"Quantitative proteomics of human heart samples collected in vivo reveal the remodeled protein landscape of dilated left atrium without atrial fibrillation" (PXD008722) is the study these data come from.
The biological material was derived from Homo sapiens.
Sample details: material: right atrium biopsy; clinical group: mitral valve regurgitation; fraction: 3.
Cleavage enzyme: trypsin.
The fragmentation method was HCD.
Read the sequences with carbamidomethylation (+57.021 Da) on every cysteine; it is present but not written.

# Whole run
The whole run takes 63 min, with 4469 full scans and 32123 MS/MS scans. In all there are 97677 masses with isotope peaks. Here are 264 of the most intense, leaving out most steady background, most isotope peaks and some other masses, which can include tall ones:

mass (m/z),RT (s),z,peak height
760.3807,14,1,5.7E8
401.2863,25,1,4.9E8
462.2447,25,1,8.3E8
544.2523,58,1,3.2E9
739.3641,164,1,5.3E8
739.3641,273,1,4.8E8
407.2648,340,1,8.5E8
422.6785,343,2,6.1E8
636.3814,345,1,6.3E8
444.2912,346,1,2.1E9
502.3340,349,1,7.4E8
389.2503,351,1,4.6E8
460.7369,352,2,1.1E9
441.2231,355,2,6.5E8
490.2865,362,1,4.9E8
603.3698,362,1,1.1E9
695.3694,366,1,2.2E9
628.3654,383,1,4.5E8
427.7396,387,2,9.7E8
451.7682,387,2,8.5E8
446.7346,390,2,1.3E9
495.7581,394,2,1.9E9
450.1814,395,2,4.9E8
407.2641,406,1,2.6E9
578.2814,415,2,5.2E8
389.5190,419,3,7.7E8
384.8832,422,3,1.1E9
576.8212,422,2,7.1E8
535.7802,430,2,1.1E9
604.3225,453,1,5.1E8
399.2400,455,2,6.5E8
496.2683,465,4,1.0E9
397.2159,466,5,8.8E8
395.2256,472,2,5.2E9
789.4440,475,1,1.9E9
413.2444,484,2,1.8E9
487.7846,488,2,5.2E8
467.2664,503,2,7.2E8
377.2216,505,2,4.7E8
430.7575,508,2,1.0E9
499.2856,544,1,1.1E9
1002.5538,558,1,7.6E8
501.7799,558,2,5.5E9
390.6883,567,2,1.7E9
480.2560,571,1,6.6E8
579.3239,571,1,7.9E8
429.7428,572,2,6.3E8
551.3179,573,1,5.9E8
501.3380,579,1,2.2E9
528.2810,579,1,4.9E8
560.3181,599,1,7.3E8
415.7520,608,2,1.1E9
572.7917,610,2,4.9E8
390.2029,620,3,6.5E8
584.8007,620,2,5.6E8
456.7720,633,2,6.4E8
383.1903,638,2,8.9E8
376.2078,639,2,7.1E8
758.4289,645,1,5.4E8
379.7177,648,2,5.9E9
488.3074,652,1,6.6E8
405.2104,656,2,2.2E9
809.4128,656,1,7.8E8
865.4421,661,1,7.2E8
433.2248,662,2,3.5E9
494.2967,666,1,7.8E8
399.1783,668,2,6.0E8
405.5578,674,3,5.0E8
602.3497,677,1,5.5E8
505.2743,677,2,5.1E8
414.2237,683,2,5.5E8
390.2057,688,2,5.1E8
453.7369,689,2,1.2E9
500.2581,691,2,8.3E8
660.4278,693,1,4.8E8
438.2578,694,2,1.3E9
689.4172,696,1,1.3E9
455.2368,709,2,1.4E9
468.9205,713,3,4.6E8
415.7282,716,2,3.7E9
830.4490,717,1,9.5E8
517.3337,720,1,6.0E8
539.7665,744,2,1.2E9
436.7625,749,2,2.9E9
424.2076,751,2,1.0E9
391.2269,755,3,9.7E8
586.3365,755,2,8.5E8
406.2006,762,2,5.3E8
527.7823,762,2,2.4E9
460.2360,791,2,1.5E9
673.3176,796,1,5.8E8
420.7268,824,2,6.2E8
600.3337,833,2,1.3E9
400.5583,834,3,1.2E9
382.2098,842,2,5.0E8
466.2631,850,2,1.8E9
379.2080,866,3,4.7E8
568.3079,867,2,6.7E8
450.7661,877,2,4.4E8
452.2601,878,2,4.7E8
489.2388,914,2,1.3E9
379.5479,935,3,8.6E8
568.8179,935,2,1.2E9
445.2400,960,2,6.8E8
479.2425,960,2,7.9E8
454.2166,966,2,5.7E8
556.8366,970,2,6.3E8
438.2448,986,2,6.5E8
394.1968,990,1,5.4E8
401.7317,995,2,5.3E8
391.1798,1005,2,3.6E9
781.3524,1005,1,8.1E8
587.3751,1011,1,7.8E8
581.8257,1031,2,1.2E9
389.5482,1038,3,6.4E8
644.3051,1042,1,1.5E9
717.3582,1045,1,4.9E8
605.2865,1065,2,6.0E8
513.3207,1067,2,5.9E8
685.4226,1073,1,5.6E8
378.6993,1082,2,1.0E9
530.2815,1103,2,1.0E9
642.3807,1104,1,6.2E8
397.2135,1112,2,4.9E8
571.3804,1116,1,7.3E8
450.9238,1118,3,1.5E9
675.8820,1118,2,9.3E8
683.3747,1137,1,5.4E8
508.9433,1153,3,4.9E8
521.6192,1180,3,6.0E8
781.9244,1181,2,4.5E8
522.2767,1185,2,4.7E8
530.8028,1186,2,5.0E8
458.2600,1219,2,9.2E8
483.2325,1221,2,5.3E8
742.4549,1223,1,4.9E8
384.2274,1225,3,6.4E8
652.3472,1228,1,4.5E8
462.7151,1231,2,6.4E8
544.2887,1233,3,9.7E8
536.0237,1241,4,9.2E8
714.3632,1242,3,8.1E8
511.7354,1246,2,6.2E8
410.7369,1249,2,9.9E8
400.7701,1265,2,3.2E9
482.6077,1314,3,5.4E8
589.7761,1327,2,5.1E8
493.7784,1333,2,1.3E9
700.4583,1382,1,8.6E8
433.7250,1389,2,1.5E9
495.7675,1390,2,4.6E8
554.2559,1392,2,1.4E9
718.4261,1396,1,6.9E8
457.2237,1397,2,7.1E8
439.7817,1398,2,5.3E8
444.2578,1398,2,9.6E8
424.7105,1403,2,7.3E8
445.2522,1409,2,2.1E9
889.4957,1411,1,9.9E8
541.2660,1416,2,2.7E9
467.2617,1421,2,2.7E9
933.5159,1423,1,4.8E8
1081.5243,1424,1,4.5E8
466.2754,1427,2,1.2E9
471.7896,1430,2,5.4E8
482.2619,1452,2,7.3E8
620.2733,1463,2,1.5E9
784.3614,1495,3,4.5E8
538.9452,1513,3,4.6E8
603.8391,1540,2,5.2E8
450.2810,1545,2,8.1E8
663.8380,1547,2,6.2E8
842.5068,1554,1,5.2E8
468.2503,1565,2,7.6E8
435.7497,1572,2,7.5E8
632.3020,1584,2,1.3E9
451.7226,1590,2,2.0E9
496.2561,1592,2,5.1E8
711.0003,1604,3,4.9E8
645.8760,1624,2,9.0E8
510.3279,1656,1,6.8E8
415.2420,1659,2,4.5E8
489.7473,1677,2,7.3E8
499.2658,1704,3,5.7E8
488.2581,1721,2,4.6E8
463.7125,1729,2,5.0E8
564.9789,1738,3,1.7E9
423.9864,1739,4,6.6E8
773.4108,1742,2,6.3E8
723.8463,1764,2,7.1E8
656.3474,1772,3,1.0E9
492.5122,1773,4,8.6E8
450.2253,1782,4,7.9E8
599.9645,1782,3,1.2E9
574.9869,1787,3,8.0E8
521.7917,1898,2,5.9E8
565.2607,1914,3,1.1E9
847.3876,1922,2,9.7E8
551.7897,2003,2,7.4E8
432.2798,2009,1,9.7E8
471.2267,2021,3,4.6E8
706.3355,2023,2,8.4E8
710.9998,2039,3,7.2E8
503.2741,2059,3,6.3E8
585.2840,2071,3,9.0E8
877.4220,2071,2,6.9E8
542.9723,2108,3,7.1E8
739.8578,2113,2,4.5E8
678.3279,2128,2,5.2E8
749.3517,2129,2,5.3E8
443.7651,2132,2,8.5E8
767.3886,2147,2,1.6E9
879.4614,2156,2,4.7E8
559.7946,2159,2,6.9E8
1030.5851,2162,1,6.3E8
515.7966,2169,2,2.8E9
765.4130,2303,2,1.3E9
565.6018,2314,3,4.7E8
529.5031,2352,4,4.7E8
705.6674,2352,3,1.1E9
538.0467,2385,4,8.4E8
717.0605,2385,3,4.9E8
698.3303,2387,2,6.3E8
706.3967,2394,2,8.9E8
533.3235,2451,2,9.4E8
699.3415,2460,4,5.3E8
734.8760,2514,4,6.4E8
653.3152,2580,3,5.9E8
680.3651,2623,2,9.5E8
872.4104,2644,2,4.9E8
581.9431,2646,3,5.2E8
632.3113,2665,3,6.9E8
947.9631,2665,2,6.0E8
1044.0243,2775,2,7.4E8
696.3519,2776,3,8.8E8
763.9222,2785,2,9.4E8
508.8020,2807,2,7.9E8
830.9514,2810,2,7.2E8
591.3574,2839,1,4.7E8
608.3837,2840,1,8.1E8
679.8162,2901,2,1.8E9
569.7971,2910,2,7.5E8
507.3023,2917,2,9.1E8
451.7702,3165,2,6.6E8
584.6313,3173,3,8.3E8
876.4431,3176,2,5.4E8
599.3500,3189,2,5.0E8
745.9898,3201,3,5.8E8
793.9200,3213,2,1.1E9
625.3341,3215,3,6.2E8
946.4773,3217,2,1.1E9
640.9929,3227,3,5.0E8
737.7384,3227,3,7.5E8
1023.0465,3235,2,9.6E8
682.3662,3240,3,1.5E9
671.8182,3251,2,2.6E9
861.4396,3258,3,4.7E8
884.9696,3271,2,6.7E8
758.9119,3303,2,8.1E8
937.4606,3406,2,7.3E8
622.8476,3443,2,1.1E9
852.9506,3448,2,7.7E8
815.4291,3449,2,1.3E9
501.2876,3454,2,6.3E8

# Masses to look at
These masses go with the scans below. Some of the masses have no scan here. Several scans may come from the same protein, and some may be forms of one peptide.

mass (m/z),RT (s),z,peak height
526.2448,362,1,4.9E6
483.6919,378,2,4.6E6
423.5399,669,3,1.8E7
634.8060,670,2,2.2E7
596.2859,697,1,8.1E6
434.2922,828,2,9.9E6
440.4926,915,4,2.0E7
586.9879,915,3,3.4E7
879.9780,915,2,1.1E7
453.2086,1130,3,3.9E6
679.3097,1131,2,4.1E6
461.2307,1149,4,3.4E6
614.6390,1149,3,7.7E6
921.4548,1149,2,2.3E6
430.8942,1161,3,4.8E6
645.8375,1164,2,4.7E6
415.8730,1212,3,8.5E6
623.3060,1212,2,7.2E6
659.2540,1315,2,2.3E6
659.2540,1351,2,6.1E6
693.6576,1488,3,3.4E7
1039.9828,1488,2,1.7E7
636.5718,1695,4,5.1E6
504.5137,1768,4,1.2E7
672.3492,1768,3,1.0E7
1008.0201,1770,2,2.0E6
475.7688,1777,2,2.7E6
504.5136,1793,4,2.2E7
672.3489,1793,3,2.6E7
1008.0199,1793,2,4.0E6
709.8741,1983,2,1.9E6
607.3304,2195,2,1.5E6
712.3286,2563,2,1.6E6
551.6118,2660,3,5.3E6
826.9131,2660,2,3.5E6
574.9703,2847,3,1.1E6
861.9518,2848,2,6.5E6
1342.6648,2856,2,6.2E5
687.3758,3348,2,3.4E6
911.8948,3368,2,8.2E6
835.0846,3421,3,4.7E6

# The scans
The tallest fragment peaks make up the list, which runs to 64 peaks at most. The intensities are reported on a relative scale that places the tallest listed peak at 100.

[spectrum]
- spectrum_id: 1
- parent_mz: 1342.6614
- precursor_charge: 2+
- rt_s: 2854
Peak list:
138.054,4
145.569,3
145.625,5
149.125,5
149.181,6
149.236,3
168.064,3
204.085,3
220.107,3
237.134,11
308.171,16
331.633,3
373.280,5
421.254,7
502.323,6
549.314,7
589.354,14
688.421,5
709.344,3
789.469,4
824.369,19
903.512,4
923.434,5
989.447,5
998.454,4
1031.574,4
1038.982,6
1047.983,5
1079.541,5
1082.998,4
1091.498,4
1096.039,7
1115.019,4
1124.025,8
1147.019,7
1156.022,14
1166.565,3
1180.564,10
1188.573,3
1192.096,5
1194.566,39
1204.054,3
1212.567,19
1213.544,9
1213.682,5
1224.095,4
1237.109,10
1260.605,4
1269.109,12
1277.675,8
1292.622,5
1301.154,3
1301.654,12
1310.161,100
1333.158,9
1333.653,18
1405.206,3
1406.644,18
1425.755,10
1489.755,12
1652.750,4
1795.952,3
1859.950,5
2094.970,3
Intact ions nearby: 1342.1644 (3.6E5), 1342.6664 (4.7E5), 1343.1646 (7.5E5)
Matches: unassigned
A peptide near this m/z would explain some peaks: VHAIQCDVRDPDM(+15.99)VQNTVSELIK/2 at m/z 1342.17, with 237.13 is b2; 308.17 is b3; 373.28 is y3; 421.25 is b4; 502.32 is y4; 549.31 is b5; 589.35 is y5; 688.42 is y6; 709.34 is b6; 789.47 is y7; 824.37 is b7; 903.51 is y8; 1031.57 is y9; 1079.54 is b9; 1194.57 is b10; 1277.68 is y11; 1406.64 is b12; 1489.76 is y13; 1652.75 is b14; 1859.95 is y16; 2094.97 is b18

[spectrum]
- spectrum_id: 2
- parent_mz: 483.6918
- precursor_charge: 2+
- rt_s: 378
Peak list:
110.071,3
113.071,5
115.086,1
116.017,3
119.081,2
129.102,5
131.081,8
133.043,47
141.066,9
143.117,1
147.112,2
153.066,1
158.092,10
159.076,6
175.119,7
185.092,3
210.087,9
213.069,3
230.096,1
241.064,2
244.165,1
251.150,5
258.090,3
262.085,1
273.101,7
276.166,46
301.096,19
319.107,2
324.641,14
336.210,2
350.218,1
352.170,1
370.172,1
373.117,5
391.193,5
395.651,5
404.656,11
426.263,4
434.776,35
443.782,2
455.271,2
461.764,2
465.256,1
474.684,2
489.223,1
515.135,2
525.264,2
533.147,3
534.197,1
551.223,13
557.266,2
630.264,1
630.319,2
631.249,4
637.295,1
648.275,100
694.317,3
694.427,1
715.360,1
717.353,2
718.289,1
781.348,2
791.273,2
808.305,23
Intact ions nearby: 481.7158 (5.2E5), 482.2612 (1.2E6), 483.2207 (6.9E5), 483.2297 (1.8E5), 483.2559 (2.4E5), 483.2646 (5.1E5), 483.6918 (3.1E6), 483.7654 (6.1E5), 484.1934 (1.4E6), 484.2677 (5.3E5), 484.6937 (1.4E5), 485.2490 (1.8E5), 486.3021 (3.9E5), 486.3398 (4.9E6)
Matches:
* GTCPCDTR (0.99)
From: Voltage-dependent calcium channel subunit alpha-2/delta-1 (CACNA2D1, P54289)
Matched peaks: 175.12 is y1; 276.17 is y2; 391.19 is y3; 551.22 is y4; 648.28 is y5; 324.64 is y5^2+; 808.31 is y6; 404.66 is y6^2+; 159.08 is b2; 319.11 is b3; 158.09 is y1-17; 534.20 is y4-17; 630.26 is y5-18; 631.25 is y5-17; 791.27 is y6-17; 395.65 is y6-18^2+; 141.07 is b2-18; 301.10 is b3-18; 131.08 is a2; 474.68 is precursor-18^2+; 230.10 is internal-CP-28; 258.09 is internal-CP; 262.09 is internal-TC; 373.12 is internal-PCD; 533.15 is internal-CPCD; 133.04 is immonium C(cam)

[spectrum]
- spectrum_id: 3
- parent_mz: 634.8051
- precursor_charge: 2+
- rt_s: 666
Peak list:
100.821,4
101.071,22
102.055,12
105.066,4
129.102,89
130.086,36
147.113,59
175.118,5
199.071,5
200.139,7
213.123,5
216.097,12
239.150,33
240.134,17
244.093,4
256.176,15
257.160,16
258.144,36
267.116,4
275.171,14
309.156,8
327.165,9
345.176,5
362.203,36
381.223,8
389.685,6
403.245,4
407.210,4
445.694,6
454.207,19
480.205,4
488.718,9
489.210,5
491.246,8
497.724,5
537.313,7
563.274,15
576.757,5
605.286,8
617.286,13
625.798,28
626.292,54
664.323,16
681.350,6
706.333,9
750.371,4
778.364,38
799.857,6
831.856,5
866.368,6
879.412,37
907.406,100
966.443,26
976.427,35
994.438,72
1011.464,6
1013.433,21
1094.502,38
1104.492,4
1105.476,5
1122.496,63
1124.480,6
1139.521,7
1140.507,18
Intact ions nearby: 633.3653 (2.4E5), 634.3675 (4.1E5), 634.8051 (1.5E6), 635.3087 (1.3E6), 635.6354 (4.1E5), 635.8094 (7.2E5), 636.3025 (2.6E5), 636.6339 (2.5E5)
Matches:
* VRFCTNESQK (0.99)
From: Phospholysine phosphohistidine inorganic pyrophosphate phosphatase (LHPP, Q9H008)
Matched peaks: 147.11 is y1; 275.17 is y2; 362.20 is y3; 491.25 is y4; 605.29 is y5; 706.33 is y6; 866.37 is y7; 1013.43 is y8; 256.18 is b2; 403.25 is b3; 563.27 is b4; 664.32 is b5; 778.36 is b6; 389.69 is b6^2+; 907.41 is b7; 454.21 is b7^2+; 994.44 is b8; 497.72 is b8^2+; 1122.50 is b9; 129.10 is y1-18; 130.09 is y1-17; 257.16 is y2-18; 258.14 is y2-17; 345.18 is y3-17; 576.76 is y9-17^2+; 239.15 is b2-17; 445.69 is b7-17^2+; 976.43 is b8-18; 488.72 is b8-18^2+; 489.21 is b8-17^2+; 1104.49 is b9-18; 1105.48 is b9-17; 750.37 is a6; 879.41 is a7; 966.44 is a8; 1094.50 is a9; 625.80 is precursor-18^2+; 626.29 is precursor-17^2+; 216.10 is internal-TN; 244.09 is internal-NE; 101.07 is immonium Q; 102.06 is immonium E

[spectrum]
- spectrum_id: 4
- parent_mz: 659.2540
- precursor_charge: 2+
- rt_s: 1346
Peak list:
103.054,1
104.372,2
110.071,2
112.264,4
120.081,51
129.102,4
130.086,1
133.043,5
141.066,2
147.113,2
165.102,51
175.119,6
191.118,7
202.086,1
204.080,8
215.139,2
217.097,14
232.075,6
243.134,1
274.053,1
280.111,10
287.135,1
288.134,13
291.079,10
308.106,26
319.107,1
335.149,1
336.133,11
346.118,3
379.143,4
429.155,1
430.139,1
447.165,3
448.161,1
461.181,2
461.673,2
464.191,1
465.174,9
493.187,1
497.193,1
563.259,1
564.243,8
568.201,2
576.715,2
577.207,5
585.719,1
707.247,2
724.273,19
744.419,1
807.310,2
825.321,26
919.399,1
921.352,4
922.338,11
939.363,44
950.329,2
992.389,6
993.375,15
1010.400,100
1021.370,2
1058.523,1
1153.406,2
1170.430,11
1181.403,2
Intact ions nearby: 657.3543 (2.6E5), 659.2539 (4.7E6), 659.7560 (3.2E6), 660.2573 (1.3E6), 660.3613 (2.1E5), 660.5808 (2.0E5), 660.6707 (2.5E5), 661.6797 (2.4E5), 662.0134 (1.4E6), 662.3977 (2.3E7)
Matches: no confident match

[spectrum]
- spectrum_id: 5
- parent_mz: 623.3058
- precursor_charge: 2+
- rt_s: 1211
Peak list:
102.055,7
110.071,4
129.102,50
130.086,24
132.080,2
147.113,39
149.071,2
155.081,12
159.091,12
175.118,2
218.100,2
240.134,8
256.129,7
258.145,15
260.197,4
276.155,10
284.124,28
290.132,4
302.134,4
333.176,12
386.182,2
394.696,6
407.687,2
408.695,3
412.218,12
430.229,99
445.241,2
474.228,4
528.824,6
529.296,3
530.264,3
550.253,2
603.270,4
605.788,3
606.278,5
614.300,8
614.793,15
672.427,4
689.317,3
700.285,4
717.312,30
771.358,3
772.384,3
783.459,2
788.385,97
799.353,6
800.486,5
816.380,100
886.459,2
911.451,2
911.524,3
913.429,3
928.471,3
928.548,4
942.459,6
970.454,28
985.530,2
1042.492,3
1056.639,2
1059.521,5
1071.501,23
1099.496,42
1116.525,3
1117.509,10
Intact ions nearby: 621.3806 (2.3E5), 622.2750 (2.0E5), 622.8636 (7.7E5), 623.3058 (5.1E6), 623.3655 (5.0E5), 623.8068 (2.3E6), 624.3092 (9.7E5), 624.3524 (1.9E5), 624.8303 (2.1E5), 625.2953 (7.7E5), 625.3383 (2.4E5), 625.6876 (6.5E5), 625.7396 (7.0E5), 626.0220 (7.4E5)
Matches:
* WMRENVPGEK (0.99)
From: SH3 domain-binding glutamic acid-rich protein (SH3BGR, P55822)
Matched peaks: 147.11 is y1; 276.16 is y2; 333.18 is y3; 430.23 is y4; 529.30 is y5; 772.38 is y7; 1059.52 is y9; 530.26 is y9^2+; 474.23 is b3; 603.27 is b4; 717.31 is b5; 816.38 is b6; 408.70 is b6^2+; 913.43 is b7; 970.45 is b8; 1099.50 is b9; 550.25 is b9^2+; 129.10 is y1-18; 130.09 is y1-17; 258.15 is y2-18; 412.22 is y4-18; 911.45 is y8-17; 1042.49 is y9-17; 700.29 is b5-17; 799.35 is b6-17; 290.13 is a2; 689.32 is a5; 788.39 is a6; 942.46 is a8; 1071.50 is a9; 614.30 is precursor-18^2+; 614.79 is precursor-17^2+; 155.08 is internal-PG; 284.12 is internal-PGE; 102.06 is immonium E; 159.09 is immonium W

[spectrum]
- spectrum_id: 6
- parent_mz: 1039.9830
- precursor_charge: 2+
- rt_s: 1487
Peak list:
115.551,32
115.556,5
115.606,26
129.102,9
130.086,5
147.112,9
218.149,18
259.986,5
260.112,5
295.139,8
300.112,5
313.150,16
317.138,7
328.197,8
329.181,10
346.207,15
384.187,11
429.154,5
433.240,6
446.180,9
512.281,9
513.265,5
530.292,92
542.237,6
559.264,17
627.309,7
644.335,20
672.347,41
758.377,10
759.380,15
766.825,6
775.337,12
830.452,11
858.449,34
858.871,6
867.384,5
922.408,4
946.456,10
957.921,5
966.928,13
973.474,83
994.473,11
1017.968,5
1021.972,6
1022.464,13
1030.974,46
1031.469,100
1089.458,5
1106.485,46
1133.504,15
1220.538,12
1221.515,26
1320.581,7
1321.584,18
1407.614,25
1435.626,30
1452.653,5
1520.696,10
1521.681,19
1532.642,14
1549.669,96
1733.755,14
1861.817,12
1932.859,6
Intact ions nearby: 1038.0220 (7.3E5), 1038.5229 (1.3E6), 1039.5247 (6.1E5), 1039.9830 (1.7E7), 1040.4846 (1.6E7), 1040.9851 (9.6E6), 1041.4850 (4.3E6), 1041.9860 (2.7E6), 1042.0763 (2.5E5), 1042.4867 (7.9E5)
Matches:
* CREILSVDCSTNNPSQAK (0.99)
From: Clusterin (CLU, P10909)
Matched peaks: 147.11 is y1; 218.15 is y2; 346.21 is y3; 433.24 is y4; 530.29 is y5; 644.34 is y6; 758.38 is y7; 946.46 is y9; 1106.49 is y10; 1221.52 is y11; 1320.58 is y12; 1407.61 is y13; 1520.70 is y14; 317.14 is b2; 446.18 is b3; 559.26 is b4; 672.35 is b5; 759.38 is b6; 858.45 is b7; 973.47 is b8; 1133.50 is b9; 1220.54 is b10; 1321.58 is b11; 1435.63 is b12; 1549.67 is b13; 775.34 is b13^2+; 1733.76 is b15; 867.38 is b15^2+; 1861.82 is b16; 1932.86 is b17; 966.93 is b17^2+; 129.10 is y1-18; 130.09 is y1-17; 328.20 is y3-18; 329.18 is y3-17; 512.28 is y5-18; 513.27 is y5-17; 627.31 is y6-17; 1089.46 is y10-17; 300.11 is b2-17; 429.15 is b3-17; 542.24 is b4-17; 1532.64 is b13-17; 766.83 is b13-17^2+; 858.87 is b15-17^2+; 922.41 is b16-18^2+; 957.92 is b17-18^2+; 830.45 is a7; 1521.68 is a13; 1030.97 is precursor-18^2+; 1031.47 is precursor-17^2+; 295.14 is internal-PSQ-18; 313.15 is internal-PSQ; 384.19 is internal-PSQA

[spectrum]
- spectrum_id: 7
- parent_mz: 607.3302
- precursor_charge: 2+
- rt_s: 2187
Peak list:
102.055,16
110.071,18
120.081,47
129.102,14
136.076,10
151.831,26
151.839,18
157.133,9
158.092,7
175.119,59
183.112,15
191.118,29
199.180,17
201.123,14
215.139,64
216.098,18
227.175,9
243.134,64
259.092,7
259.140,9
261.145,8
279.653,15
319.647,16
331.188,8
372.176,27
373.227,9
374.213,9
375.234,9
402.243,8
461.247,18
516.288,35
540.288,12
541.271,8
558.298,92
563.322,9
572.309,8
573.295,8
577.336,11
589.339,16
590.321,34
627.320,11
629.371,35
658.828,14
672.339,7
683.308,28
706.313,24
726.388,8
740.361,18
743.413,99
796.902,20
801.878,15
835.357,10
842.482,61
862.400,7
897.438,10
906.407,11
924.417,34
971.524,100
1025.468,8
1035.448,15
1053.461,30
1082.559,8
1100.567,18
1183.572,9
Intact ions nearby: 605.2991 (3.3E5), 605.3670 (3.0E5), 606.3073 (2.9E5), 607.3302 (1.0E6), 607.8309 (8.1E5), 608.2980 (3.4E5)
Matches:
* LEEVNLNNIR (0.99)
From: Tropomodulin-1 (TMOD1, P28289)
Matched peaks: 175.12 is y1; 402.24 is y3; 516.29 is y4; 629.37 is y5; 743.41 is y6; 842.48 is y7; 971.52 is y8; 1100.57 is y9; 243.13 is b2; 372.18 is b3; 158.09 is y1-17; 726.39 is y6-17; 1082.56 is y9-18; 215.14 is a2; 259.09 is internal-EE; 102.06 is immonium E

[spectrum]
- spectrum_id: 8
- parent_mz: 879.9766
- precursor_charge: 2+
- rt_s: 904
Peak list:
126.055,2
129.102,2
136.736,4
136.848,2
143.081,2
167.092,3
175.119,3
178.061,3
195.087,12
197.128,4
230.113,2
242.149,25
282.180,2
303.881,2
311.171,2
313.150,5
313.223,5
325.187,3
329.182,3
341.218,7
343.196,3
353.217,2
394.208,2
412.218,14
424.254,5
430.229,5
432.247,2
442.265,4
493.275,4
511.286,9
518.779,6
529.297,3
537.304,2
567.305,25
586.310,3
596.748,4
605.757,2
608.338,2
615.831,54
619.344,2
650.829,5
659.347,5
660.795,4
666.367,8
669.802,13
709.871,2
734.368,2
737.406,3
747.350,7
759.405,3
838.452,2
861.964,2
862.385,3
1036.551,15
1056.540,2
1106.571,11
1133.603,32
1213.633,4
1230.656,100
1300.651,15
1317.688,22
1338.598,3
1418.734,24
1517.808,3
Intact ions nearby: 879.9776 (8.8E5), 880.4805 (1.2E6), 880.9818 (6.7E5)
Matches:
* AAVVTSPPPTTAPHKER (0.99)
From: Alpha-adducin (ADD1, P35611)
Matched peaks: 175.12 is y1; 666.37 is y5; 737.41 is y6; 838.45 is y7; 1036.55 is y9; 518.78 is y9^2+; 1133.60 is y10; 567.31 is y10^2+; 1230.66 is y11; 615.83 is y11^2+; 1317.69 is y12; 659.35 is y12^2+; 1418.73 is y13; 709.87 is y13^2+; 1517.81 is y14; 759.41 is y14^2+; 143.08 is b2; 242.15 is b3; 341.22 is b4; 442.27 is b5; 529.30 is b6; 1213.63 is y11-17; 1300.65 is y12-17; 650.83 is y12-17^2+; 424.25 is b5-18; 511.29 is b6-18; 608.34 is b7-18; 313.22 is a4

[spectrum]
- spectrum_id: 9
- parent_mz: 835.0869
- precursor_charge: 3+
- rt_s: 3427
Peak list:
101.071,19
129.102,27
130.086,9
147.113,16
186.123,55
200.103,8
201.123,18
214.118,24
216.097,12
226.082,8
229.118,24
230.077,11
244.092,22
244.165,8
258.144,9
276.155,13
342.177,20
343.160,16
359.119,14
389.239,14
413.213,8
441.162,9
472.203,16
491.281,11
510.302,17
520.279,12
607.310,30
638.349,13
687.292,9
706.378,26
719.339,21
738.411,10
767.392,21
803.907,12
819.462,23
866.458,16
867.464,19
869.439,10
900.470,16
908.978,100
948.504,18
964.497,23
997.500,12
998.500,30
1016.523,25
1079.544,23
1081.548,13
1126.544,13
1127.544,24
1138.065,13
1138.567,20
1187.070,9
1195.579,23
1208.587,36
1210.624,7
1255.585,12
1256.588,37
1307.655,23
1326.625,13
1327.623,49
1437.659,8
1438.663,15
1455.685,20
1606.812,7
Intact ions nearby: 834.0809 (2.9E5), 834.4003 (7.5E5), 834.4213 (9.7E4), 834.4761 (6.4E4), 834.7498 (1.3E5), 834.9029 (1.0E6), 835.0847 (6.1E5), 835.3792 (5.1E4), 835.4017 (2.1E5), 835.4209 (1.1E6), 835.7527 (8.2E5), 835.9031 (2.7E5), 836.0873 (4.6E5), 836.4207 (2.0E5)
Matches:
* IDNQ(+0.98)SQPLGNKVEMEIVSMLEK (0.90)
* IDN(+0.98)QSQPLGNKVEMEIVSMLEK (0.05)
The peaks do not settle the modification site.
From: Tropomodulin-1 (TMOD1, P28289)
Matched peaks (top candidate): 147.11 is y1; 276.16 is y2; 389.24 is y3; 520.28 is y4; 607.31 is y5; 706.38 is y6; 819.46 is y7; 948.50 is y8; 1079.54 is y9; 1208.59 is y10; 1307.66 is y11; 1606.81 is y14; 803.91 is y14^2+; 908.98 is y16^2+; 1016.52 is y18^2+; 1138.07 is y20^2+; 1195.58 is y21^2+; 229.12 is b2; 343.16 is b3; 472.20 is b4; 687.29 is b6; 129.10 is y1-18; 130.09 is y1-17; 258.14 is y2-18; 900.47 is y16-17^2+; 964.50 is y17-17^2+; 1187.07 is y21-17^2+; 201.12 is a2; 216.10 is internal-SQ; 230.08 is internal-DN; 244.09 is internal-NQ(+0.98); 359.12 is internal-DNQ(+0.98); 510.30 is internal-PLGNK; 101.07 is immonium Q; 1138.57 is y20^2+ M+1

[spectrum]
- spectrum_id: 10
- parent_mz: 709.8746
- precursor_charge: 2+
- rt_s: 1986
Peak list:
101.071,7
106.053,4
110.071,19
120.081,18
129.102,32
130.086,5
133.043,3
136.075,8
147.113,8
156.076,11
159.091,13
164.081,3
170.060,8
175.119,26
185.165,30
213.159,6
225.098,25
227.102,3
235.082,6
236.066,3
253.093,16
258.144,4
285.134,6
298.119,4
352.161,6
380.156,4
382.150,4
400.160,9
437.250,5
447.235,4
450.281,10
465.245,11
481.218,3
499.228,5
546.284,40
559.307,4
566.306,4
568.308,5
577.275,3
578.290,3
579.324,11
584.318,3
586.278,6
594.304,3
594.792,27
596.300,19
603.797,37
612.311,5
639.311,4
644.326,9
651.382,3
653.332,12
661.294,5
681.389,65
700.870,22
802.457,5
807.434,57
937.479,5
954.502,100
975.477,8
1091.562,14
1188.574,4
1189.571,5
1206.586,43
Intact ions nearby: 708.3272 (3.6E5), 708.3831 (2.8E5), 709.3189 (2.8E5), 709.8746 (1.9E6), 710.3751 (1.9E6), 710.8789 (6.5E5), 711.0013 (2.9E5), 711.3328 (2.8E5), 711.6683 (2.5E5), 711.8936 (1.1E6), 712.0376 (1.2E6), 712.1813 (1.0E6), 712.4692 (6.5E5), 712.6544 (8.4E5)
Matches:
* LVS(+27.99)HFVEEFKR (0.90)
From: Heat shock 70 kDa protein 1-like (HSPA1L, P34931)
Matched peaks: 175.12 is y1; 450.28 is y3; 579.32 is y4; 807.43 is y6; 954.50 is y7; 1091.56 is y8; 546.28 is y8^2+; 1206.59 is y9; 603.80 is y9^2+; 653.33 is y10^2+; 213.16 is b2; 465.25 is b4; 612.31 is b5; 937.48 is y7-17; 1188.57 is y9-18; 1189.57 is y9-17; 594.79 is y9-18^2+; 644.33 is y10-18^2+; 447.24 is b4-18; 594.30 is b5-18; 185.17 is a2; 437.25 is a4; 584.32 is a5; 700.87 is precursor-18^2+; 225.10 is internal-S(+27.99)H-28; 235.08 is internal-S(+27.99)H-18; 253.09 is internal-S(+27.99)H; 285.13 is internal-HF; 352.16 is internal-VS(+27.99)H; 382.15 is internal-S(+27.99)HF-18; 400.16 is internal-S(+27.99)HF; 499.23 is internal-VS(+27.99)HF; 110.07 is immonium H; 120.08 is immonium F

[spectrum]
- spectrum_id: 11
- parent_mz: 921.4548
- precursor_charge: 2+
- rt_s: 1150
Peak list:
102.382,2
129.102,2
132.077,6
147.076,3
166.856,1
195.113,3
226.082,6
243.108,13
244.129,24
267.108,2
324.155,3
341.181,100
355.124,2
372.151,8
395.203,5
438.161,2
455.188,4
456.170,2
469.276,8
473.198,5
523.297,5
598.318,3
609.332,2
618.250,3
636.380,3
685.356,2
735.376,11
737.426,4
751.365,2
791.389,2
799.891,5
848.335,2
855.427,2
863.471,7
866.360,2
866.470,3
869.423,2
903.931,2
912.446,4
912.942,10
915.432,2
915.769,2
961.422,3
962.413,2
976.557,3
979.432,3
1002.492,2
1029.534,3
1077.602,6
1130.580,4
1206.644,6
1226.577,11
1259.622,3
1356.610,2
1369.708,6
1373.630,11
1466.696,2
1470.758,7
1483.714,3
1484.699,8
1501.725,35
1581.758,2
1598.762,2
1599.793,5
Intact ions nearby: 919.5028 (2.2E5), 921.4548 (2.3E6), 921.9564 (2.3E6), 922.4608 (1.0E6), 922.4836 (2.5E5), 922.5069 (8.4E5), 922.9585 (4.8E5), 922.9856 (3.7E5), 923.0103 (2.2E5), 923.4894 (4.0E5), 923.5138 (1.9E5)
Matches:
* NQETYETLKHEKPPQ (0.99)
From: High affinity immunoglobulin epsilon receptor subunit gamma (FCER1G, P30273)
Matched peaks: 147.08 is y1; 244.13 is y2; 341.18 is y3; 469.28 is y4; 598.32 is y5; 735.38 is y6; 863.47 is y7; 976.56 is y8; 1077.60 is y9; 1206.64 is y10; 1369.71 is y11; 685.36 is y11^2+; 1470.76 is y12; 1599.79 is y13; 243.11 is b2; 372.15 is b3; 473.20 is b4; 979.43 is b8; 1373.63 is b11; 1501.73 is b12; 751.37 is b12^2+; 799.89 is b13^2+; 324.16 is y3-17; 855.43 is y14-18^2+; 226.08 is b2-17; 355.12 is b3-17; 455.19 is b4-18; 456.17 is b4-17; 618.25 is b5-18; 848.34 is b7-18; 961.42 is b8-18; 962.41 is b8-17; 1226.58 is b10-18; 1356.61 is b11-17; 1483.71 is b12-18; 1484.70 is b12-17; 1581.76 is b13-17; 912.45 is precursor-18^2+; 912.94 is precursor-17^2+; 195.11 is internal-PP; 267.11 is internal-HE; 395.20 is internal-KHE; 523.30 is internal-KHEK

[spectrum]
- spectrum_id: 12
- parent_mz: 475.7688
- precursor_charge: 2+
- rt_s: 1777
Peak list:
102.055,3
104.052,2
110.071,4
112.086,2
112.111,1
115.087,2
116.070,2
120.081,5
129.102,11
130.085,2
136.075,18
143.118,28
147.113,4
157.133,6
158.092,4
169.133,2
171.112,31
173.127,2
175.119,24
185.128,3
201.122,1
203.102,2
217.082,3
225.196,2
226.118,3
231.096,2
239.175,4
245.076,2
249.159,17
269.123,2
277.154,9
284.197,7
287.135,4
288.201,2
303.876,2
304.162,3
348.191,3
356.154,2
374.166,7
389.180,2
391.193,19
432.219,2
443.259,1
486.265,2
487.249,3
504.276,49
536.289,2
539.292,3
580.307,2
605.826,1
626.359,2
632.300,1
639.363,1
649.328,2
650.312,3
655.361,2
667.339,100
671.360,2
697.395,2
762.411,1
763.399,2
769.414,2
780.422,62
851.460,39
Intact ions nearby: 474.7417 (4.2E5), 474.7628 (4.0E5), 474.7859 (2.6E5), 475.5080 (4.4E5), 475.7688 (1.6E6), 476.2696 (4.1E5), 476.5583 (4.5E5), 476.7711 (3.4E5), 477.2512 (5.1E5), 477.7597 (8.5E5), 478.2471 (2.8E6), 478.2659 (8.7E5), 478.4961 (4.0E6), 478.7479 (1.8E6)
Matches:
* VAIYLSER (0.99)
From: NADPH-dependent 3-demethoxyubiquinone 3-hydroxylase, mitochondrial (COQ7, Q99807)
Matched peaks: 175.12 is y1; 304.16 is y2; 391.19 is y3; 504.28 is y4; 667.34 is y5; 780.42 is y6; 851.46 is y7; 171.11 is b2; 284.20 is b3; 158.09 is y1-17; 287.14 is y2-17; 374.17 is y3-17; 486.27 is y4-18; 487.25 is y4-17; 649.33 is y5-18; 650.31 is y5-17; 762.41 is y6-18; 763.40 is y6-17; 143.12 is a2; 157.13 is internal-AI-28; 173.13 is internal-LS-28; 185.13 is internal-AI; 201.12 is internal-LS; 217.08 is internal-SE; 249.16 is internal-IY-28; 277.15 is internal-IY; 348.19 is internal-AIY; 102.06 is immonium E; 112.09 is immonium R-17; 136.08 is immonium Y

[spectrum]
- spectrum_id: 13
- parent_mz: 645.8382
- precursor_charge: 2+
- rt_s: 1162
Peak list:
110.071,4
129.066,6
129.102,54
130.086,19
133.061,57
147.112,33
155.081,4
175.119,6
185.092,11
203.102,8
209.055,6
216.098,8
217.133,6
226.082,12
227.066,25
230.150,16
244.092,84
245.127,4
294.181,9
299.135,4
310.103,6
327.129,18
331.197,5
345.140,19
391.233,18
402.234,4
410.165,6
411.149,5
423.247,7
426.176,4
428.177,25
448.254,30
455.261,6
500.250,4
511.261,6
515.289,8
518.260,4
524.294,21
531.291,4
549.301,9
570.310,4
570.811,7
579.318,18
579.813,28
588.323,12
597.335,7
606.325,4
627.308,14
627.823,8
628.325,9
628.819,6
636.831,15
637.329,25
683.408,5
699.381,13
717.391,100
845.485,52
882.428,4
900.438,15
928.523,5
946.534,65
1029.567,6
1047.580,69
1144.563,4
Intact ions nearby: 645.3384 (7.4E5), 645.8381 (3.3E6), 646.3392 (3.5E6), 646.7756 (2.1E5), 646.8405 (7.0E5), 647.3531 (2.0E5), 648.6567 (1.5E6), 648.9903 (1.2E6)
Matches:
* DQTTKAPTGPFK (0.99)
From: Tropomodulin-1 (TMOD1, P28289)
Matched peaks: 147.11 is y1; 294.18 is y2; 391.23 is y3; 448.25 is y4; 549.30 is y5; 717.39 is y7; 845.49 is y8; 423.25 is y8^2+; 946.53 is y9; 1047.58 is y10; 524.29 is y10^2+; 588.32 is y11^2+; 244.09 is b2; 345.14 is b3; 900.44 is b9; 1144.56 is b11; 129.10 is y1-18; 130.09 is y1-17; 531.29 is y5-18; 699.38 is y7-18; 928.52 is y9-18; 1029.57 is y10-18; 515.29 is y10-18^2+; 579.32 is y11-18^2+; 579.81 is y11-17^2+; 226.08 is b2-18; 227.07 is b2-17; 327.13 is b3-18; 428.18 is b4-18; 627.31 is b6-18; 882.43 is b9-18; 216.10 is a2; 636.83 is precursor-18^2+; 637.33 is precursor-17^2+; 155.08 is internal-GP; 185.09 is internal-TT-18; 203.10 is internal-TT; 217.13 is internal-PF-28; 230.15 is internal-TK; 245.13 is internal-PF; 331.20 is internal-TTK; 402.23 is internal-TTKA; 500.25 is internal-PTGPF

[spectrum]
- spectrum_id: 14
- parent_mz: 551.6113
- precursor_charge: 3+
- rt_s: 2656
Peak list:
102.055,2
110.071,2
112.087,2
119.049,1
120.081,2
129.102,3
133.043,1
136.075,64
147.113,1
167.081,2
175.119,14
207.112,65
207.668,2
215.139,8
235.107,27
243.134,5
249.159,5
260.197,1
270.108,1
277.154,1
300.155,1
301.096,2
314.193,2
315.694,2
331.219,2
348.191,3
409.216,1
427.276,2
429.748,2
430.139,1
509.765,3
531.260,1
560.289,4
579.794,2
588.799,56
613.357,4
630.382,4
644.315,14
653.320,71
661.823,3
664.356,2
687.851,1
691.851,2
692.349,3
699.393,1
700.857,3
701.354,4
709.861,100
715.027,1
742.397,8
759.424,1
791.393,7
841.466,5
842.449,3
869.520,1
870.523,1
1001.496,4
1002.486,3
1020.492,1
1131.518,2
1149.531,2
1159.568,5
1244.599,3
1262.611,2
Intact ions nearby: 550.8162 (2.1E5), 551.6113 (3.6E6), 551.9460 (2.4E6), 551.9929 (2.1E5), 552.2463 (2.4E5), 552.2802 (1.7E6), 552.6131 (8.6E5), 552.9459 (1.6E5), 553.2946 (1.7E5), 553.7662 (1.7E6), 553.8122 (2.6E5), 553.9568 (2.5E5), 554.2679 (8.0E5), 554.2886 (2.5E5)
Matches:
* AYLEGTCVEWLRR (0.99)
From: HLA class I histocompatibility antigen, C alpha chain (HLA-C, P10321)
Matched peaks: 175.12 is y1; 331.22 is y2; 630.38 is y4; 315.69 is y4^2+; 759.42 is y5; 429.75 is y6^2+; 509.77 is y7^2+; 560.29 is y8^2+; 588.80 is y9^2+; 653.32 is y10^2+; 709.86 is y11^2+; 791.39 is y12^2+; 235.11 is b2; 348.19 is b3; 314.19 is y2-17; 427.28 is y3-17; 613.36 is y4-17; 742.40 is y5-17; 841.47 is y6-17; 1001.50 is y7-17; 1159.57 is y9-17; 579.79 is y9-18^2+; 644.32 is y10-18^2+; 700.86 is y11-18^2+; 701.35 is y11-17^2+; 207.11 is a2; 215.14 is internal-LE-28; 243.13 is internal-LE; 249.16 is internal-YL-28; 277.15 is internal-YL; 300.16 is internal-LEG; 102.06 is immonium E; 112.09 is immonium R-17; 133.04 is immonium C(cam); 136.08 is immonium Y

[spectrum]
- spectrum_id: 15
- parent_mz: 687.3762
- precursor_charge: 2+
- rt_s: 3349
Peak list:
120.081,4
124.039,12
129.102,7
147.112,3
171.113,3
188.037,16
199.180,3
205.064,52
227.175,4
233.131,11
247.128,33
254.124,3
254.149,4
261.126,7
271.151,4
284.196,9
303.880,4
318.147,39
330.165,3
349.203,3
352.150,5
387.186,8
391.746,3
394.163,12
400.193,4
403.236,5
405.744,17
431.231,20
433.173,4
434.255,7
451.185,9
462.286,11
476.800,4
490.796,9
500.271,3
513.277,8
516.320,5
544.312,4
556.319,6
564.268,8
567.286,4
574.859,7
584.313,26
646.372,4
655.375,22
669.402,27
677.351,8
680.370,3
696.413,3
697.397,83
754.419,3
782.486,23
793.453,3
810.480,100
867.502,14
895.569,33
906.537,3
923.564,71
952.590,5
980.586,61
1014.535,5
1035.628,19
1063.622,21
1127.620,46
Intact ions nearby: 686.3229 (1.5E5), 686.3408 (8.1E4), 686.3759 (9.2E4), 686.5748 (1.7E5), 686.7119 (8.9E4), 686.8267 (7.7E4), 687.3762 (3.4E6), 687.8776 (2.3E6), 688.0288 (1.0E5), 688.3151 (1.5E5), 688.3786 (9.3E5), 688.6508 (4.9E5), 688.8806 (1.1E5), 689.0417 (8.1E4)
Matches:
* NRELAILLGM(+15.99)LD (0.99)
From: Peroxiredoxin-6 (PRDX6, P30041)
Matched peaks: 247.13 is y2; 394.16 is y3; 451.19 is y4; 564.27 is y5; 677.35 is y6; 271.15 is b2; 400.19 is b3; 513.28 is b4; 584.31 is b5; 697.40 is b6; 349.20 is b6^2+; 810.48 is b7; 405.74 is b7^2+; 923.56 is b8; 462.29 is b8^2+; 980.59 is b9; 490.80 is b9^2+; 1127.62 is b10; 330.17 is y3-64; 387.19 is y4-64; 433.17 is y4-18; 500.27 is y5-64; 254.12 is b2-17; 567.29 is b5-17; 680.37 is b6-17; 793.45 is b7-17; 906.54 is b8-17; 1063.62 is b10-64; 556.32 is a5; 669.40 is a6; 782.49 is a7; 895.57 is a8; 952.59 is a9; 655.38 is precursor-64^2+; 171.11 is internal-LG; 199.18 is internal-IL-28; 205.06 is internal-GM(+15.99); 227.18 is internal-IL; 233.13 is internal-M(+15.99)L-28; 261.13 is internal-M(+15.99)L; 284.20 is internal-LLG; 318.15 is internal-LGM(+15.99); 431.23 is internal-LLGM(+15.99)

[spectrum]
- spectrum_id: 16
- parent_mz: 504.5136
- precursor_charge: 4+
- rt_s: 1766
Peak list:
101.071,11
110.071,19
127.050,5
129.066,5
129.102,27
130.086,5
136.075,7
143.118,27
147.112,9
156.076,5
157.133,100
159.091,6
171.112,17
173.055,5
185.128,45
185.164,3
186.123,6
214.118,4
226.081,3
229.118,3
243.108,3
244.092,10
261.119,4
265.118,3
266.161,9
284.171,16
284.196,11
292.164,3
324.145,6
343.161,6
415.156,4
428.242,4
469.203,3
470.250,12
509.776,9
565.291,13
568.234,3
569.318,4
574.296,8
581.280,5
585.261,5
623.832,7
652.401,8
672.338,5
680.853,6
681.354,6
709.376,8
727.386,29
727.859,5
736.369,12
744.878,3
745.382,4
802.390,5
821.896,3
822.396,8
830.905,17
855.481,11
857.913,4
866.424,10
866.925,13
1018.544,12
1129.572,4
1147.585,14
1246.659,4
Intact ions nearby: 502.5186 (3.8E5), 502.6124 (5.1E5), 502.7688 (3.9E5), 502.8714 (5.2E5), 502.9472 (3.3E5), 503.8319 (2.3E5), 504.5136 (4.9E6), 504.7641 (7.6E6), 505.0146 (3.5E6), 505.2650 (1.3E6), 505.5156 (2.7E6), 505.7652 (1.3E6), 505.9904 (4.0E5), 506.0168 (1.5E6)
Matches:
* AIVAGDQNVEYKGTVWHK (0.99)
From: Isoform 5 of Four and a half LIM domains protein 1 (FHL1, Q13642-5) (or a close relative)
Matched peaks: 147.11 is y1; 284.17 is y2; 470.25 is y3; 569.32 is y4; 727.39 is y6; 855.48 is y7; 428.24 is y7^2+; 1018.54 is y8; 509.78 is y8^2+; 1147.59 is y9; 574.30 is y9^2+; 1246.66 is y10; 623.83 is y10^2+; 680.85 is y11^2+; 744.88 is y12^2+; 802.39 is y13^2+; 830.91 is y14^2+; 185.13 is b2; 284.20 is b3; 129.10 is y1-18; 130.09 is y1-17; 266.16 is y2-18; 709.38 is y6-18; 1129.57 is y9-18; 565.29 is y9-18^2+; 672.34 is y11-17^2+; 736.37 is y12-17^2+; 821.90 is y14-18^2+; 822.40 is y14-17^2+; 157.13 is a2; 129.07 is internal-AG; 143.12 is internal-VA-28; 171.11 is internal-VA; 173.06 is internal-GD; 186.12 is internal-KG; 214.12 is internal-NV; 229.12 is internal-VE; 243.11 is internal-QN; 244.09 is internal-DQ; 292.16 is internal-YK; 324.15 is internal-WH; 343.16 is internal-NVE; 415.16 is internal-GDQN; 101.07 is immonium Q; 110.07 is immonium H; 136.08 is immonium Y; 159.09 is immonium W; 681.35 is y11^2+ M+1; 745.38 is y12^2+ M+1

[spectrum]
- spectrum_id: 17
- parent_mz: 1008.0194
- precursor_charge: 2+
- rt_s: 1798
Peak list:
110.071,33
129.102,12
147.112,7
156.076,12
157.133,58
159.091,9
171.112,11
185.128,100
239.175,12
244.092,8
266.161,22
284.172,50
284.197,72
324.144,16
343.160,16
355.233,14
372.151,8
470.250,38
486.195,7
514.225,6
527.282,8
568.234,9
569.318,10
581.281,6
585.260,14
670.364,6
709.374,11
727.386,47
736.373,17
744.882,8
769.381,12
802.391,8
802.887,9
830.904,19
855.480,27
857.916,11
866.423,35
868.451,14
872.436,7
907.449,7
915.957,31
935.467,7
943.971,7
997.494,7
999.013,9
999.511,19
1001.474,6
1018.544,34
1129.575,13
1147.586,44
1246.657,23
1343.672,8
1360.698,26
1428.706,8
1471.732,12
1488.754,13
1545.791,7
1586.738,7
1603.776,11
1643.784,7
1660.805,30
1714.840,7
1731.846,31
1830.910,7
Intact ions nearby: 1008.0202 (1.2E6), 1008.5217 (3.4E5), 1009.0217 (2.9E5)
The same neutral mass as scan 16, at another charge. The peaks in common include that scan's y6, y7, y8, y9, y10, y12^2+, y13^2+ and y14^2+.
Matches:
* AIVAGDQNVEYKGTVWHK (0.99)
From: Isoform 5 of Four and a half LIM domains protein 1 (FHL1, Q13642-5) (or a close relative)
Matched peaks: 147.11 is y1; 284.17 is y2; 470.25 is y3; 569.32 is y4; 670.36 is y5; 727.39 is y6; 855.48 is y7; 1018.54 is y8; 1147.59 is y9; 1246.66 is y10; 1360.70 is y11; 1488.75 is y12; 744.88 is y12^2+; 1603.78 is y13; 802.39 is y13^2+; 1660.81 is y14; 830.90 is y14^2+; 1830.91 is y16; 915.96 is y16^2+; 185.13 is b2; 284.20 is b3; 355.23 is b4; 527.28 is b6; 769.38 is b8; 868.45 is b9; 997.49 is b10; 1545.79 is b15; 129.10 is y1-18; 266.16 is y2-18; 709.37 is y6-18; 1129.58 is y9-18; 1343.67 is y11-17; 1471.73 is y12-17; 736.37 is y12-17^2+; 1643.78 is y14-17; 907.45 is y16-17^2+; 1428.71 is b14-18; 1714.84 is b16-17; 857.92 is b16-17^2+; 157.13 is a2; 999.01 is precursor-18^2+; 999.51 is precursor-17^2+; 171.11 is internal-VA; 244.09 is internal-DQ; 324.14 is internal-WH; 343.16 is internal-NVE; 372.15 is internal-AGDQ; 110.07 is immonium H; 159.09 is immonium W; 802.89 is y13^2+ M+1

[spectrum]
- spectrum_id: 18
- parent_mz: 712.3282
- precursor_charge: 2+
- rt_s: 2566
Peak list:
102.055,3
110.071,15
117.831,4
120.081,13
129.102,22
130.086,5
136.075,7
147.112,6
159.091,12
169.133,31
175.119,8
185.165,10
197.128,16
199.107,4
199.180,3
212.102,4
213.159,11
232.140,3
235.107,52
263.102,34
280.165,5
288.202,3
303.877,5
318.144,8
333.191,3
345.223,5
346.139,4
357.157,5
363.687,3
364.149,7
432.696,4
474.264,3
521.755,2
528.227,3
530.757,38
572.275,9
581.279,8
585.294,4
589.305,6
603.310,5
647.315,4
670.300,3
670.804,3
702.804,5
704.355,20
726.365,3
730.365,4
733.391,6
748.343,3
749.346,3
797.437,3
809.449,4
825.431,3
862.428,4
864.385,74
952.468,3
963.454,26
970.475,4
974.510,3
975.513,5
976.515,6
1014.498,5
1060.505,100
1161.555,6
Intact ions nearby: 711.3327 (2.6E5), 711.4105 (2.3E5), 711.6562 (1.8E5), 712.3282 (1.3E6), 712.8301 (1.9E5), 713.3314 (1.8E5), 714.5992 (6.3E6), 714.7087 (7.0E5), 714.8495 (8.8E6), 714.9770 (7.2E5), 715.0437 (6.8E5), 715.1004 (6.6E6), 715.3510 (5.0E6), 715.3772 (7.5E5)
Matches:
* DFTPVCTT(+27.99)ELGR (0.90)
From: Peroxiredoxin-6 (PRDX6, P30041)
Matched peaks: 175.12 is y1; 232.14 is y2; 345.22 is y3; 474.26 is y4; 603.31 is y5; 704.36 is y6; 864.39 is y7; 432.70 is y7^2+; 963.45 is y8; 1060.51 is y9; 530.76 is y9^2+; 1161.56 is y10; 581.28 is y10^2+; 263.10 is b2; 364.15 is b3; 585.29 is y5-18; 521.76 is y9-18^2+; 572.28 is y10-18^2+; 346.14 is b3-18; 235.11 is a2; 169.13 is internal-PV-28; 197.13 is internal-PV; 199.11 is internal-TP; 357.16 is internal-PVC; 102.06 is immonium E; 120.08 is immonium F

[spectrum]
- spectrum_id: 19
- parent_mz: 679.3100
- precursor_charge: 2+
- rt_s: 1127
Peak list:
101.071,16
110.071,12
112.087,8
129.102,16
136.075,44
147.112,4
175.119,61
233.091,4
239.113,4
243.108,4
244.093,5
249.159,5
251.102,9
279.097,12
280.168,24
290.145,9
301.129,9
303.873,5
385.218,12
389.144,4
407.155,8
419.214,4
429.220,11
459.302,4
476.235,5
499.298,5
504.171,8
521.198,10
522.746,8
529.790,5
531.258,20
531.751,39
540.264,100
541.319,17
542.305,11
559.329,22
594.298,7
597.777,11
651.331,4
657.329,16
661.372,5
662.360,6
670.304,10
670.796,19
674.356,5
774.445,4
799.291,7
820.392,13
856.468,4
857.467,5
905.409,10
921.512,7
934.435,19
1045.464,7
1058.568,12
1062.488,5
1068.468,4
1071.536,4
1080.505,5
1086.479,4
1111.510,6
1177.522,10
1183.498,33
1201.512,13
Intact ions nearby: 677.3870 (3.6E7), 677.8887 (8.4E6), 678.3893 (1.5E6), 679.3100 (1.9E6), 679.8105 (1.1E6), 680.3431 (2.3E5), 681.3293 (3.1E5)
Matches:
* YDQNYDIRDR (0.99)
From: AP-3 complex subunit beta-1 (AP3B1, O00203) (or a close relative)
Matched peaks: 175.12 is y1; 290.15 is y2; 559.33 is y4; 674.36 is y5; 419.21 is y6^2+; 476.24 is y7^2+; 540.26 is y8^2+; 597.78 is y9^2+; 279.10 is b2; 407.16 is b3; 521.20 is b4; 799.29 is b6; 1068.47 is b8; 1183.50 is b9; 429.22 is y3-17; 541.32 is y4-18; 542.31 is y4-17; 657.33 is y5-17; 820.39 is y6-17; 934.44 is y7-17; 1062.49 is y8-17; 531.26 is y8-18^2+; 531.75 is y8-17^2+; 1177.52 is y9-17; 389.14 is b3-18; 504.17 is b4-17; 251.10 is a2; 670.30 is precursor-18^2+; 670.80 is precursor-17^2+; 243.11 is internal-QN; 244.09 is internal-DQ; 385.22 is internal-DIR; 101.07 is immonium Q; 112.09 is immonium R-17; 136.08 is immonium Y

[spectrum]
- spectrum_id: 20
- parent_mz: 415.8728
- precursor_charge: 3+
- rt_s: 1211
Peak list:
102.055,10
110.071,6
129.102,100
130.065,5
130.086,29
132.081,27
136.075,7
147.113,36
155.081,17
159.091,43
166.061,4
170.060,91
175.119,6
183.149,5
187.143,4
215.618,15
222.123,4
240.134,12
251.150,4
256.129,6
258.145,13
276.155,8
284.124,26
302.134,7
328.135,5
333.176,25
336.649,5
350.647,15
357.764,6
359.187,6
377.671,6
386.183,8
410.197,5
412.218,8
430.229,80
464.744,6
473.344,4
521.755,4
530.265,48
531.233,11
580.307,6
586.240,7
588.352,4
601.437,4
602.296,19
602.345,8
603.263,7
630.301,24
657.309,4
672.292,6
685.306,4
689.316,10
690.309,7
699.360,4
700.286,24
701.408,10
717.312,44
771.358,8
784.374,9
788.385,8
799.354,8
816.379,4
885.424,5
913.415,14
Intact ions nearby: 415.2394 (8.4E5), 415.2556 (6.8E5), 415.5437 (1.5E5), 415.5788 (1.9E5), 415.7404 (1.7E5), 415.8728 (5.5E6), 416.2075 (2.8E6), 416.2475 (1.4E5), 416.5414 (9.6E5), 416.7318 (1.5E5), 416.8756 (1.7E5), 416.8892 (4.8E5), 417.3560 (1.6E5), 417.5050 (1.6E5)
Same neutral mass as scan 5, in a different charge state and at about the same time. Shared peaks include scan 5's b4, b5, b6, y1, y2, y3, y4 and y9^2+.
Matches:
* WMRENVPGEK (0.99)
From: SH3 domain-binding glutamic acid-rich protein (SH3BGR, P55822)
Matched peaks: 147.11 is y1; 276.16 is y2; 333.18 is y3; 430.23 is y4; 215.62 is y4^2+; 464.74 is y8^2+; 530.27 is y9^2+; 603.26 is b4; 717.31 is b5; 816.38 is b6; 129.10 is y1-18; 130.09 is y1-17; 258.15 is y2-18; 412.22 is y4-18; 521.76 is y9-17^2+; 586.24 is b4-17; 700.29 is b5-17; 350.65 is b5-17^2+; 799.35 is b6-17; 689.32 is a5; 788.39 is a6; 410.20 is precursor-17^3+; 155.08 is internal-PG; 284.12 is internal-PGE; 531.23 is internal-MREN; 102.06 is immonium E; 159.09 is immonium W

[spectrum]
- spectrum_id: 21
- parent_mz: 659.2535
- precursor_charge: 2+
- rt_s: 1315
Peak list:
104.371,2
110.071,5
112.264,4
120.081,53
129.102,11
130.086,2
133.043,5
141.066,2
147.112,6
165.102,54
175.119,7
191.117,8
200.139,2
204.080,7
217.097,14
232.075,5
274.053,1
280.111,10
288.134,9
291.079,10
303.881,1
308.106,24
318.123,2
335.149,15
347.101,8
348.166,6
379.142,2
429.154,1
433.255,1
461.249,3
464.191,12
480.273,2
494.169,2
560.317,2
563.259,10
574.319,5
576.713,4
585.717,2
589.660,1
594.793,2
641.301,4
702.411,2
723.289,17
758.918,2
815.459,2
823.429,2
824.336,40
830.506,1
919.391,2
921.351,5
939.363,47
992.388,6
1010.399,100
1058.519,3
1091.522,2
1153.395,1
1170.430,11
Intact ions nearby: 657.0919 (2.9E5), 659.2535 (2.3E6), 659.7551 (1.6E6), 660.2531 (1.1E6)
Matches:
* FCAN(+0.98)TCVECR (0.99)
From: Isoform 5 of Four and a half LIM domains protein 1 (FHL1, Q13642-5) (or a close relative)
Matched peaks: 175.12 is y1; 335.15 is y2; 464.19 is y3; 563.26 is y4; 723.29 is y5; 824.34 is y6; 939.36 is y7; 1010.40 is y8; 1170.43 is y9; 585.72 is y9^2+; 308.11 is b2; 379.14 is b3; 494.17 is b4; 318.12 is y2-17; 921.35 is y7-18; 992.39 is y8-18; 1153.40 is y9-17; 576.71 is y9-18^2+; 280.11 is a2; 204.08 is internal-CA-28; 232.08 is internal-CA; 347.10 is internal-CAN(+0.98); 120.08 is immonium F; 133.04 is immonium C(cam)

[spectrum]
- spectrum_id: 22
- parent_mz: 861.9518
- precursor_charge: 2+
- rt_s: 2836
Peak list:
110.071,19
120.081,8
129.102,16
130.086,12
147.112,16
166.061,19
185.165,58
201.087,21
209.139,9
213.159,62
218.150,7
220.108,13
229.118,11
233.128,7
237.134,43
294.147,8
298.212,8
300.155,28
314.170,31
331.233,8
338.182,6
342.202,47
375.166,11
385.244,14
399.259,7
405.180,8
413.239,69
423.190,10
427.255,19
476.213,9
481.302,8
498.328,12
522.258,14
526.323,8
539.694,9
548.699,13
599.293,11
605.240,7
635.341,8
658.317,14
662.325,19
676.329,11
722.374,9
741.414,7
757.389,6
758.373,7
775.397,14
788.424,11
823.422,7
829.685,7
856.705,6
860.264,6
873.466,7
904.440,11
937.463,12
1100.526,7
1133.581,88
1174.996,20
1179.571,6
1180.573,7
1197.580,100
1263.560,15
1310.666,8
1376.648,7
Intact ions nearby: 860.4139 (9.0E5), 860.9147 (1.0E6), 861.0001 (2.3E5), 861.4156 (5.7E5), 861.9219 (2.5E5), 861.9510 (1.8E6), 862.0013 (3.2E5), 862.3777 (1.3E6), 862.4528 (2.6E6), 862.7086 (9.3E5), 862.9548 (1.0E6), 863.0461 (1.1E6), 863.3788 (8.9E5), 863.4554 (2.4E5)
Matches:
* LVEALPYNTSLVEM(+15.99)K (0.99)
From: Tropomodulin-1 (TMOD1, P28289)
Matched peaks: 147.11 is y1; 294.15 is y2; 423.19 is y3; 522.26 is y4; 635.34 is y5; 722.37 is y6; 823.42 is y7; 937.46 is y8; 1100.53 is y9; 1197.58 is y10; 599.29 is y10^2+; 1310.67 is y11; 213.16 is b2; 342.20 is b3; 413.24 is b4; 526.32 is b5; 129.10 is y1-18; 130.09 is y1-17; 405.18 is y3-18; 873.47 is y8-64; 1133.58 is y10-64; 1179.57 is y10-18; 185.17 is a2; 385.24 is a4; 498.33 is a5; 201.09 is internal-EA; 229.12 is internal-VE; 300.16 is internal-VEA; 314.17 is internal-EAL; 375.17 is internal-PYN; 476.21 is internal-PYNT; 676.33 is internal-PYNTSL; 1180.57 is y10-18 M+1

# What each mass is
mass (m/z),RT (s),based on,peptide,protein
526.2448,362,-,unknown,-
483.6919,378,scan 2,GTCPCDTR,CACNA2D1
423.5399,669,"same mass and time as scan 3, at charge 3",VRFCTNESQK,LHPP
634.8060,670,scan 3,VRFCTNESQK,LHPP
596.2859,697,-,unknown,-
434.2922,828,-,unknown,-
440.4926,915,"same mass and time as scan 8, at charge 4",AAVVTSPPPTTAPHKER,ADD1
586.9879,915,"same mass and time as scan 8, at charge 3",AAVVTSPPPTTAPHKER,ADD1
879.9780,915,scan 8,AAVVTSPPPTTAPHKER,ADD1
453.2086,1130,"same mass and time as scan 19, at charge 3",YDQNYDIRDR,AP3B1 (or a close relative)
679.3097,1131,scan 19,YDQNYDIRDR,AP3B1 (or a close relative)
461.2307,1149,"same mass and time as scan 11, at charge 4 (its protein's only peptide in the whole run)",NQETYETLKHEKPPQ,FCER1G (rests on one peptide)
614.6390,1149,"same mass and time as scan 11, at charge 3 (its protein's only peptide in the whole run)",NQETYETLKHEKPPQ,FCER1G (rests on one peptide)
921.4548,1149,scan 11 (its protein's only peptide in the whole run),NQETYETLKHEKPPQ,FCER1G (rests on one peptide)
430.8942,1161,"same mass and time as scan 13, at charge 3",DQTTKAPTGPFK,TMOD1
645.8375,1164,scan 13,DQTTKAPTGPFK,TMOD1
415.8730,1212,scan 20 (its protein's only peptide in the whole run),WMRENVPGEK,SH3BGR (rests on one peptide)
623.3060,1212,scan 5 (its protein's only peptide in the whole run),WMRENVPGEK,SH3BGR (rests on one peptide)
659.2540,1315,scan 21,FCAN(+0.98)TCVECR,FHL1 (or a close relative)
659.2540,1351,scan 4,unknown,-
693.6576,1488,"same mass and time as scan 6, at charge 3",CREILSVDCSTNNPSQAK,CLU
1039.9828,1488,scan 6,CREILSVDCSTNNPSQAK,CLU
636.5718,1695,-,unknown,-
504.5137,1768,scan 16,AIVAGDQNVEYKGTVWHK,FHL1 (or a close relative)
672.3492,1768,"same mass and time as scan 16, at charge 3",AIVAGDQNVEYKGTVWHK,FHL1 (or a close relative)
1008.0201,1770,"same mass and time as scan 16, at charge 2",AIVAGDQNVEYKGTVWHK,FHL1 (or a close relative)
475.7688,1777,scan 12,VAIYLSER,COQ7
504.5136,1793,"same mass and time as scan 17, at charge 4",AIVAGDQNVEYKGTVWHK,FHL1 (or a close relative)
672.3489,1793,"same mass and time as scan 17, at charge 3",AIVAGDQNVEYKGTVWHK,FHL1 (or a close relative)
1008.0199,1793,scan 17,AIVAGDQNVEYKGTVWHK,FHL1 (or a close relative)
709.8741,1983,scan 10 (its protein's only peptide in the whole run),LVS(+27.99)HFVEEFKR,HSPA1L (rests on one peptide)
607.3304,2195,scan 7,LEEVNLNNIR,TMOD1
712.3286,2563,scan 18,DFTPVCTT(+27.99)ELGR,PRDX6
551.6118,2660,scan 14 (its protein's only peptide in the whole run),AYLEGTCVEWLRR,HLA-C (rests on one peptide)
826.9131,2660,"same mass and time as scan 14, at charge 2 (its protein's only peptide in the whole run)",AYLEGTCVEWLRR,HLA-C (rests on one peptide)
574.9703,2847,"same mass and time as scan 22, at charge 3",LVEALPYNTSLVEM(+15.99)K,TMOD1
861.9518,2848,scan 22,LVEALPYNTSLVEM(+15.99)K,TMOD1
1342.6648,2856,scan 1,unknown,-
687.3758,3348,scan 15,NRELAILLGM(+15.99)LD,PRDX6
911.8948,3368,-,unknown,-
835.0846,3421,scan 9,IDNQ(+0.98)SQPLGNKVEMEIVSMLEK (site uncertain),TMOD1

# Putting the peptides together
- Scans 7, 9, 13 and 22: 4 peptides of Tropomodulin-1 (TMOD1, P28289). These scans cover residues 52-63, 197-206 and 272-308 of its 359 residues.
- Scans 15 and 18: 2 peptides of Peroxiredoxin-6 (PRDX6, P30041). These scans cover residues 42-53 and 107-118 of its 224 residues.
- Scans 16, 17 and 21: 2 peptides of Isoform 5 of Four and a half LIM domains protein 1 (FHL1, Q13642-5). These scans cover residues 51-60 and 123-140 of its 296 residues. Each could also come from a close relative.